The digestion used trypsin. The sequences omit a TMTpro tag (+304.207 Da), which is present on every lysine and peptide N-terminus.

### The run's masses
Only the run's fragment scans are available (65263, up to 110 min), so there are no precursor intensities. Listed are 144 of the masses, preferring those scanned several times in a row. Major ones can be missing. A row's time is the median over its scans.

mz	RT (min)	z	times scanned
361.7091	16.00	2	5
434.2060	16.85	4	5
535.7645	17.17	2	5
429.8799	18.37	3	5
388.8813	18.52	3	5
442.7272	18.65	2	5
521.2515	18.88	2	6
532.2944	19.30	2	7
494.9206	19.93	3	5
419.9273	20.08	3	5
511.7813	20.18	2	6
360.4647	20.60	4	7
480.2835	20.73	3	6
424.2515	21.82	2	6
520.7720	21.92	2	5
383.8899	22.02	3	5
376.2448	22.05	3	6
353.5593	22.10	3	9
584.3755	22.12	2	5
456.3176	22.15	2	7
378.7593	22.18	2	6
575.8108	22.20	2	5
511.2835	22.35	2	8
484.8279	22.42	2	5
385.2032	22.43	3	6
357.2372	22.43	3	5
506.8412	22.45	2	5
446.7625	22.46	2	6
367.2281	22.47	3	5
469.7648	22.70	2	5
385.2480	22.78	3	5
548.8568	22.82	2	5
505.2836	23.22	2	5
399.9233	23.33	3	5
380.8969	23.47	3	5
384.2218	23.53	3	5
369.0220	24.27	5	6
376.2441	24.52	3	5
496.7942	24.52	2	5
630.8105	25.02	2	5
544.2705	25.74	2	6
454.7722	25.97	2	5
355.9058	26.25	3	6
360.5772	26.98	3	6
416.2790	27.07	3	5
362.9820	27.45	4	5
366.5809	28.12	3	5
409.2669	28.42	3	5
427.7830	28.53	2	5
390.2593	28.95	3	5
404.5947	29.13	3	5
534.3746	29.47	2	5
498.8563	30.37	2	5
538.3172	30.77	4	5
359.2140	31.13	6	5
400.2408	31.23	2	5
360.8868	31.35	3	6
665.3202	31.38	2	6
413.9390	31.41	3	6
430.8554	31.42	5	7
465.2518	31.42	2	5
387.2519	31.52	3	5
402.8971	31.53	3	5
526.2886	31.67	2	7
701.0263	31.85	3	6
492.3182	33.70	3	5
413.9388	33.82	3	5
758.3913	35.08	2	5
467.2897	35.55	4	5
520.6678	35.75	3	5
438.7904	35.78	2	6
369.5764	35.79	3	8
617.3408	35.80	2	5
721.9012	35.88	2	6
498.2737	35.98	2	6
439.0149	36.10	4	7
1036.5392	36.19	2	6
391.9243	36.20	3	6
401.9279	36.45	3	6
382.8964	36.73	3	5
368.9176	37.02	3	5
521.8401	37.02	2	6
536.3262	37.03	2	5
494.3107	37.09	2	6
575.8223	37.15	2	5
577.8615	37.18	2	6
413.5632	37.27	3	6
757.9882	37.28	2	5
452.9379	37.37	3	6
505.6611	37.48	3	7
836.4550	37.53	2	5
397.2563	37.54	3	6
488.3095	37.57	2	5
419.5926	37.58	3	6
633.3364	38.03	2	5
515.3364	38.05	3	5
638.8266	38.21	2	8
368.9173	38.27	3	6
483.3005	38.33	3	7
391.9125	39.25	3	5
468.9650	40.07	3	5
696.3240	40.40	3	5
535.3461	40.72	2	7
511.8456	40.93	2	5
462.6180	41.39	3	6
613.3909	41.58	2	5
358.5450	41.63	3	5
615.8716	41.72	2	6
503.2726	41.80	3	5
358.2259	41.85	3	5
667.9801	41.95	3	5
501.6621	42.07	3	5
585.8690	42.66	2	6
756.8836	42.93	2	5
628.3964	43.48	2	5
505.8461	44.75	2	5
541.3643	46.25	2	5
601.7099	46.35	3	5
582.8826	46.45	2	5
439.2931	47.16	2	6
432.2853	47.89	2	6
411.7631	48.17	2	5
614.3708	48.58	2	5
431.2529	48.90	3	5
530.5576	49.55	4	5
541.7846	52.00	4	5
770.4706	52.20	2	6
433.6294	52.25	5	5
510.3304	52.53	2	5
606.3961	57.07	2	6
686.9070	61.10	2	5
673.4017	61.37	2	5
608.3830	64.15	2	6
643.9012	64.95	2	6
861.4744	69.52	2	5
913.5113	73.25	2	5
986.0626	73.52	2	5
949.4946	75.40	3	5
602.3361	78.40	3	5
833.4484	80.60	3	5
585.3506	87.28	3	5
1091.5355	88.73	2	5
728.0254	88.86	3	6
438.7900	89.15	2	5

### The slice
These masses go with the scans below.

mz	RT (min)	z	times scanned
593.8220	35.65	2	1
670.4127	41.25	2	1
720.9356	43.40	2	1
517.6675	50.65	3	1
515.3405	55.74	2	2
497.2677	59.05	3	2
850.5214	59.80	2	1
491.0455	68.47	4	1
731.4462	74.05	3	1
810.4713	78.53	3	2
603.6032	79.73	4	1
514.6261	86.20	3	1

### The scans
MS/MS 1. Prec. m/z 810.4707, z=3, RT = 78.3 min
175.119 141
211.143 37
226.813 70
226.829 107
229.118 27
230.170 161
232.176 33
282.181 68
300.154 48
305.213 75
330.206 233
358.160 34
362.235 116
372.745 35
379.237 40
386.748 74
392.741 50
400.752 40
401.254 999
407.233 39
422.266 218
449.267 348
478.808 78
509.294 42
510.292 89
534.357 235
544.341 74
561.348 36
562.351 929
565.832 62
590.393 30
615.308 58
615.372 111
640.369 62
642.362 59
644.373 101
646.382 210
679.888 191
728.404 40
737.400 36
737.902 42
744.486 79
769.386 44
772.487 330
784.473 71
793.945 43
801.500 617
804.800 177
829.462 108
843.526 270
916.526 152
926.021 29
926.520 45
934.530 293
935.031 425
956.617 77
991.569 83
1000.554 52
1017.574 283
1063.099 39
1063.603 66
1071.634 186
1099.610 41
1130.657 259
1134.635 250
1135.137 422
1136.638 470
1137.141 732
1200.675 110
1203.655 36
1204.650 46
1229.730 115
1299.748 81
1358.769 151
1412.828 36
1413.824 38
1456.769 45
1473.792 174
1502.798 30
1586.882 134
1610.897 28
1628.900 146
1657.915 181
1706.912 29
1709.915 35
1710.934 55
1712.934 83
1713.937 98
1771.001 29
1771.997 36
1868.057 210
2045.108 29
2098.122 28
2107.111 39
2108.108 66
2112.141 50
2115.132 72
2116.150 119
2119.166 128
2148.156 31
Assignments: y4²⁺ at 401.25, b3 at 562.35, y4 at 801.50, y14²⁺ isotope at 935.03, b2 at 449.27, b5 at 772.49, y14²⁺ at 934.53, y6 at 1017.57, b6 at 843.53, y7 at 1130.66, a3 at 534.36, y14 at 1868.06, y9²⁺ at 679.89, b8 at 1071.63, y12 at 1657.92, prec-NH3³⁺ at 804.80, y10 at 1473.79, y5 at 916.53, y9 at 1358.77, b13 at 1628.90, y1 at 175.12, y11 at 1586.88, b1 at 362.24, y8 at 1229.73, y8²⁺ at 615.37, b9 at 1200.68, y12²⁺ at 829.46, internal PIALD at 510.29, b10 at 1299.75, y3 at 744.49, b7 at 956.62, tag ion at 305.21, b3-H2O at 544.34, y4-NH3 at 784.47, internal PIA at 282.18, y7²⁺ at 565.83, y6-NH3 at 1000.55, y4-NH3²⁺ at 392.74, internal ALD at 300.15, y10-NH3 at 1456.77, y14-NH3²⁺ isotope at 926.52, y11²⁺ at 793.95, y6²⁺ at 509.29, y10²⁺ isotope at 737.90, y10-H2O²⁺ at 728.40, b11 isotope at 1413.82, internal LP at 211.14, b11 at 1412.83, y10²⁺ at 737.40, y13 isotope at 1772.00, y3²⁺ at 372.75, internal LDE at 358.16, y2-NH3 at 590.39, y13 at 1771.00, y14-NH3²⁺ at 926.02, b13-H2O at 1610.90, internal LD at 229.12
Proposed peptides:
1) GSLPIALDEVITDGHKR (almost certain)

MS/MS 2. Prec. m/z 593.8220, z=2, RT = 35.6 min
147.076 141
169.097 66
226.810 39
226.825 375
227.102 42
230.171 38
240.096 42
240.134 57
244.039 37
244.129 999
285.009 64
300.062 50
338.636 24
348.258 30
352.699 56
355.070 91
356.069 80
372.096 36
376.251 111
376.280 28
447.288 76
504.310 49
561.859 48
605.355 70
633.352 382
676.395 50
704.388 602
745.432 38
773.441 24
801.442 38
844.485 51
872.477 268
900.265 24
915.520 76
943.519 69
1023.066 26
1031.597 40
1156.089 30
Assignments: y2 at 244.13, b5 at 704.39, b4 at 633.35, b7 at 872.48, y1 at 147.08, b1 at 376.25, b2 at 447.29, a8 at 915.52, a4 at 605.36, b8 at 943.52, internal AP at 169.10, internal APA at 240.13, a7 at 844.49, a5 at 676.40, b3 at 504.31, y2-NH3 at 227.10, b6 at 801.44, a1 at 348.26, a6 at 773.44
Proposed peptides:
1) AAGEAPAAPQ (almost certain)

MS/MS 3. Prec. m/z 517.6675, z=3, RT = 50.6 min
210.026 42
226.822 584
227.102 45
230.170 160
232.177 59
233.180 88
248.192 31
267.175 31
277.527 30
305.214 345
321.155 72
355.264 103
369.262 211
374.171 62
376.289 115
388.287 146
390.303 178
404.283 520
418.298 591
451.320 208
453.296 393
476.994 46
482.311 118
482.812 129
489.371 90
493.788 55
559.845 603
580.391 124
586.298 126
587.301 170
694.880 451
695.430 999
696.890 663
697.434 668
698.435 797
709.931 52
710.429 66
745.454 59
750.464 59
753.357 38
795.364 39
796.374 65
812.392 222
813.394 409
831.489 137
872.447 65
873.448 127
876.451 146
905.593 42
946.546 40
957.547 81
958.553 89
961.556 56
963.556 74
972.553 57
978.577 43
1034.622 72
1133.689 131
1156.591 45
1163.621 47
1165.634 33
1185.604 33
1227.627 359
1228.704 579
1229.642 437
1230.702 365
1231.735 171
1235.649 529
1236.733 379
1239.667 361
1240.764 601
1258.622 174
Assignments: b1 at 418.30, y5²⁺ at 453.30, tag ion at 305.21, y1 at 451.32, a1 at 390.30, b5 at 831.49, y7 at 1133.69, a2 at 489.37, y6 at 1034.62, y5 at 905.59
Proposed peptides:
1) IVEGQIRK (highly likely)

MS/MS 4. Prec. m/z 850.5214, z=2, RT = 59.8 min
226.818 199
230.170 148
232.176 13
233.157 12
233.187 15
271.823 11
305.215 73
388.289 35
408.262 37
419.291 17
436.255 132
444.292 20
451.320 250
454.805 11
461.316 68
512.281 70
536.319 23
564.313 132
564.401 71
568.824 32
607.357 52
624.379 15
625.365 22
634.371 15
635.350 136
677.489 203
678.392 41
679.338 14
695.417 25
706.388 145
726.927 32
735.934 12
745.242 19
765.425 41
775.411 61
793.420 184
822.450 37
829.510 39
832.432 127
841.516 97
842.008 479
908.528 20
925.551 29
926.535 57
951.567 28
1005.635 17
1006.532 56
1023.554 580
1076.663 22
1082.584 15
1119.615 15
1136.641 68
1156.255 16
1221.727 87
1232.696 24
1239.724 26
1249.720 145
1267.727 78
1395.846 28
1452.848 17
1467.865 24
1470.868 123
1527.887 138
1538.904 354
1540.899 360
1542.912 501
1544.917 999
Assignments: b7 at 1023.55, prec-NH3²⁺ at 842.01, y1 at 451.32, y3 at 677.49, b9 at 1249.72, prec-H2O²⁺ at 841.52, y9-H2O at 1221.73, tag ion at 305.22, y2 at 564.40, b7²⁺ at 512.28, b1 at 461.32, b8 at 1136.64, b7-NH3 at 1006.53, b2-NH3 at 607.36, b3-NH3 at 678.39, b8²⁺ at 568.82, y9 at 1239.72, b3 at 695.42, b9-NH3 at 1232.70, y8 at 1076.66, b9²⁺ at 625.37, b6 at 908.53, y7 at 1005.64, b8-NH3 at 1119.62, b2 at 624.38
Proposed peptides:
1) RYAGVGDIIK (almost certain)

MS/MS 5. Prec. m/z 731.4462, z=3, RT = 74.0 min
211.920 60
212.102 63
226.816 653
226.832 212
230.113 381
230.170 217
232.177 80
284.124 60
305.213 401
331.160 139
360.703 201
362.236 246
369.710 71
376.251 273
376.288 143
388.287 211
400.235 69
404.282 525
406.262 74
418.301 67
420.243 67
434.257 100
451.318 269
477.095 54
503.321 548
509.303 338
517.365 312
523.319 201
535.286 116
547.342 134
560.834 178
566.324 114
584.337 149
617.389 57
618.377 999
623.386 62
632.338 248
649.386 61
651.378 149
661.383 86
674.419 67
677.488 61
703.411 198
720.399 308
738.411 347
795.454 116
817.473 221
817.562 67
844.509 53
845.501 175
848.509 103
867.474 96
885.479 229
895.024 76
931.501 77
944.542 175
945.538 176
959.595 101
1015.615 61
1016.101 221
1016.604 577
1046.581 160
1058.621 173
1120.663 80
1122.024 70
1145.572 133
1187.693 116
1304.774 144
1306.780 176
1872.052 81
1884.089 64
Assignments: y6²⁺ at 503.32, b1 at 404.28, tag ion at 305.21, y1 at 451.32, y7²⁺ at 560.83, a1 at 376.29, b9 at 1187.69, b7 at 959.60, y7 at 1120.66, y14²⁺ at 895.02, y3 at 677.49, y13²⁺ at 844.51
Proposed peptides:
1) VTGGQVLLN[+0.9840]GRDILK (almost certain)

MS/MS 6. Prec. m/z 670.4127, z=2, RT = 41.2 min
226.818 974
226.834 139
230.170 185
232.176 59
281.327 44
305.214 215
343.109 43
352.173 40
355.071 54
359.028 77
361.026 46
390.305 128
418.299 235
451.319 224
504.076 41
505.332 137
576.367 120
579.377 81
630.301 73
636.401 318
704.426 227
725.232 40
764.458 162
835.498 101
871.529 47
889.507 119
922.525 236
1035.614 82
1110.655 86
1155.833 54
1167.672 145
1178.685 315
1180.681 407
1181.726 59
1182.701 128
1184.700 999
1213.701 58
Assignments: y3 at 636.40, y6 at 922.53, b1 at 418.30, b4 at 704.43, y1 at 451.32, tag ion at 305.21, y4 at 764.46, b2 at 505.33, a1 at 390.31, b3 at 576.37, b6 at 889.51, y5 at 835.50, y2 at 579.38
Proposed peptides:
1) LSAQGQK (almost certain)

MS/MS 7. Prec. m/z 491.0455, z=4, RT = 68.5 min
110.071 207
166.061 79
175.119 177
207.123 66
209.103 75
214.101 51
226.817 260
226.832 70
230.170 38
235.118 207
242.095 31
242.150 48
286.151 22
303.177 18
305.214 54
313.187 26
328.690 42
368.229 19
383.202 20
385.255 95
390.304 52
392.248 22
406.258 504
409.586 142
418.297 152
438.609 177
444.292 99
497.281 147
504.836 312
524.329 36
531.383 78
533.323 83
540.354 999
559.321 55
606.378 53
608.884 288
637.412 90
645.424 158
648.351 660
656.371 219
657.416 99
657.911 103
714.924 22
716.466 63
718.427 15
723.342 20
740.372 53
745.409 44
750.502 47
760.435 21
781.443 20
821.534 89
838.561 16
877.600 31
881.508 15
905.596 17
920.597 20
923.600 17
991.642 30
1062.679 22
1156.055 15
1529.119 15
Assignments: y10²⁺ at 540.35, b3 at 648.35, y11³⁺ at 406.26, y9²⁺ at 504.84, y11²⁺ at 608.88, imm H at 110.07, internal PH at 235.12, y12³⁺ at 438.61, y1 at 175.12, b1 at 418.30, y12²⁺ at 657.42, y3 at 385.26, y5-NH3 at 637.41, y7-NH3 at 821.53, b2 at 533.32, internal HA at 209.10, internal PH-CO at 207.12, tag ion at 305.21, a1 at 390.30, internal AAV at 242.15, y6-NH3 at 750.50, b4 at 745.41, y4-NH3 at 524.33, y9-NH3 at 991.64, internal AAVA at 313.19, y10-NH3 at 1062.68, y13²⁺ at 714.92, y8-NH3 at 920.60, y3-NH3 at 368.23, y7 at 838.56
Proposed peptides:
1) IDDPHAAVAILRPLR (almost certain)

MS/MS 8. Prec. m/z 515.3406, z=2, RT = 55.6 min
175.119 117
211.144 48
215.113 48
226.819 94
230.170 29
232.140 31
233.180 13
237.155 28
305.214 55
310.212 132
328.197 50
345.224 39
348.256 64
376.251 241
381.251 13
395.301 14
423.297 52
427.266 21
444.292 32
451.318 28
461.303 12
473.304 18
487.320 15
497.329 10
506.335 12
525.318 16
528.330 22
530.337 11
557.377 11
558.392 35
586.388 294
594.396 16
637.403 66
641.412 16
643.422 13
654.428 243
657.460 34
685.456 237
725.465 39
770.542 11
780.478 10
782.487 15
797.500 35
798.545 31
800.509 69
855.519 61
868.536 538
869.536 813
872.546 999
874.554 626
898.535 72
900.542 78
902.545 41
Assignments: b3 at 586.39, y6 at 654.43, b1 at 376.25, b4 at 685.46, internal PIV at 310.21, y1 at 175.12, y6-NH3 at 637.40, a1 at 348.26, tag ion at 305.21, internal PIVI at 423.30, y3-NH3 at 328.20, y2-NH3 at 215.11, y3 at 345.22, a3 at 558.39, a4 at 657.46, y4 at 444.29, b5 at 798.55, y2 at 232.14, y4-NH3 at 427.27, b2 at 473.30, prec-H2O²⁺ at 506.34, y5 at 557.38, a5 at 770.54
Proposed peptides:
1) APIVIGR (almost certain)

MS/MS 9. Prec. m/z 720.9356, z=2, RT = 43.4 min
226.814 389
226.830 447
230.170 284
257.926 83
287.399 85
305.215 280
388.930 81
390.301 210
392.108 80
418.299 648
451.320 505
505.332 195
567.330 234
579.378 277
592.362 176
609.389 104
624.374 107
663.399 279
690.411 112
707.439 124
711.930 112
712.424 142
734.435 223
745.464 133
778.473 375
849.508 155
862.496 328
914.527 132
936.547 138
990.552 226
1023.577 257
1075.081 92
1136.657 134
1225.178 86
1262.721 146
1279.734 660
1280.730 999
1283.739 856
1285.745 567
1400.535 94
Assignments: b1 at 418.30, y1 at 451.32, y4 at 778.47, b6 at 862.50, tag ion at 305.22, b4 at 663.40, y2 at 579.38, y7 at 1023.58, b7 at 990.55, b5 at 734.44, a1 at 390.30, b2 at 505.33, b3 at 592.36, y5 at 849.51, prec-NH3²⁺ at 712.42, y6 at 936.55, y3 at 707.44, prec-H2O²⁺ at 711.93, y3-NH3 at 690.41
Proposed peptides:
1) LSSAAQQK (almost certain)

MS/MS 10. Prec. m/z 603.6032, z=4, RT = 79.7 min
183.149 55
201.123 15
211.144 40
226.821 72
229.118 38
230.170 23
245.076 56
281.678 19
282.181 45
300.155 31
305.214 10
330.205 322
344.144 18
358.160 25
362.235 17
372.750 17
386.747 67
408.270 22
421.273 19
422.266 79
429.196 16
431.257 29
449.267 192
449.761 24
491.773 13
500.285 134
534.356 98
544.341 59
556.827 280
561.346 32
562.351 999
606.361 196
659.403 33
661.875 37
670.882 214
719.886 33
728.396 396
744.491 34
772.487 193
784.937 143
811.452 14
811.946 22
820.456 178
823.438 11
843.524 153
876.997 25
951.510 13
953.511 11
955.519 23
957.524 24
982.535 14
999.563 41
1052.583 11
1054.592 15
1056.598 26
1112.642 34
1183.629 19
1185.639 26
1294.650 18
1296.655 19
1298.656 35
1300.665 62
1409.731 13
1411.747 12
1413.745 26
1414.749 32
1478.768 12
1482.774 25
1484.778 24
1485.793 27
Against scan 1, the neutral mass is about 18.01 Da lighter. The peaks in common include scan 1's b1, b2, b3, b5 and b6. Moved by the same mass, divided by the ion's charge: scan 1's y6 to 999.56, y6²⁺ to 500.29, y7 to 1112.64, y7²⁺ to 556.83, y8²⁺ to 606.36.
Assignments: b3 at 562.35, y10²⁺ at 728.40, y7²⁺ at 556.83, y9²⁺ at 670.88, y8²⁺ at 606.36, b5 at 772.49, b2 at 449.27, y12²⁺ at 820.46, b6 at 843.52, y11²⁺ at 784.94, y6²⁺ at 500.29, a3 at 534.36, b3-H2O at 544.34, internal DE at 245.08, internal LP-CO at 183.15, internal PIA at 282.18, y6 at 999.56, internal LP at 211.14, internal LD at 229.12, y9-H2O²⁺ at 661.88, y7 at 1112.64, a5 at 744.49, y10-NH3²⁺ at 719.89, b4 at 659.40, internal ALD at 300.16, b2-H2O at 431.26, y13²⁺ at 877.00, internal LDE at 358.16, y5²⁺ at 449.76, y12-NH3²⁺ at 811.95, a2 at 421.27, internal DEV at 344.14, b1 at 362.24, internal ALDE at 429.20, internal SL at 201.12, y6-NH3 at 982.54, y12-H2O²⁺ at 811.45, y6-NH3²⁺ at 491.77, tag ion at 305.21
Proposed peptides:
1) GSLPIALDEVITD[-18.0106]GHKR (more likely than not)
2) GSLPIALDEVIT[-18.0106]DGHKR (less likely)
Same sequence; the site is what is uncertain.

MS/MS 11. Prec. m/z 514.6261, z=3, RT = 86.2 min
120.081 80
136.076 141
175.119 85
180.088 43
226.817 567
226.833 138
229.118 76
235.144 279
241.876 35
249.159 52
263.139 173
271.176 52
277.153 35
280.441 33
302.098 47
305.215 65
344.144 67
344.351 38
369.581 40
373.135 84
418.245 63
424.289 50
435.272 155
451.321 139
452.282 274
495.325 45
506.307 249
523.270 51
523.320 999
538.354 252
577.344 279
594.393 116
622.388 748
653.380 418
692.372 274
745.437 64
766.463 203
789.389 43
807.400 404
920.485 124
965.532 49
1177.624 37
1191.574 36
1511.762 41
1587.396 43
Assignments: b2 at 523.32, b3 at 622.39, y7 at 807.40, y5 at 577.34, b1 at 452.28, y6 at 692.37, y4 at 506.31, y3 at 435.27, y8 at 920.49, a3 at 594.39, y1 at 175.12, internal DDAA at 373.14, imm F at 120.08, internal ID at 229.12, internal IDD at 344.14, tag ion at 305.22, y3-NH3 at 418.25, y2-NH3 at 271.18, a1 at 424.29, b6 at 965.53, internal DDA at 302.10, a2 at 495.33, y7-H2O at 789.39
Proposed peptides:
1) FAVIDDAAFLR (almost certain)

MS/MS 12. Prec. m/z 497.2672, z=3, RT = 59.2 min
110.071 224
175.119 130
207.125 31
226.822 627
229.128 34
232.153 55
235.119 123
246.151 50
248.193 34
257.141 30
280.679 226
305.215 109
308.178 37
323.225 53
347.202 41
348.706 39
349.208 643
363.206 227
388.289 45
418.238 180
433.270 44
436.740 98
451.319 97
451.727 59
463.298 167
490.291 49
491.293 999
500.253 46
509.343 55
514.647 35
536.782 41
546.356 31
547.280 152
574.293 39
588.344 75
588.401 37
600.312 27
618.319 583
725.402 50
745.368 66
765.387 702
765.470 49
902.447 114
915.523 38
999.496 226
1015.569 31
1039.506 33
Assignments: b1 at 491.29, y7 at 765.39, y6 at 618.32, b3²⁺ at 363.21, y9 at 999.50, imm H at 110.07, y4 at 418.24, a1 at 463.30, y5 at 547.28, y1 at 175.12, internal PH at 235.12, y8 at 902.45, tag ion at 305.22, b4²⁺ at 436.74, b2 at 588.34, y8²⁺ at 451.73, b3 at 725.40, y9²⁺ at 500.25, b6²⁺ at 536.78, y3 at 347.20, y2-NH3 at 229.13, internal PH-CO at 207.13, y6-H2O at 600.31
Proposed peptides:
1) WPHFAEATAR (almost certain)

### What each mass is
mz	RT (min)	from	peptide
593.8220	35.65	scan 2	AAGEAPAAPQ
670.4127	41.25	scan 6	LSAQGQK
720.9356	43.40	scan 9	LSSAAQQK
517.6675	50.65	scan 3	IVEGQIRK
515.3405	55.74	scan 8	APIVIGR
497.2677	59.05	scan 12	WPHFAEATAR
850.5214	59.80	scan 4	RYAGVGDIIK
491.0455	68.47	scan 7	IDDPHAAVAILRPLR
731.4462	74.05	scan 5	VTGGQVLLN[+0.9840]GRDILK
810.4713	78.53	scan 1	GSLPIALDEVITDGHKR
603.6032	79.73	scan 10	GSLPIALDEVITD[-18.0106]GHKR (site uncertain)
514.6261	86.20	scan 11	FAVIDDAAFLR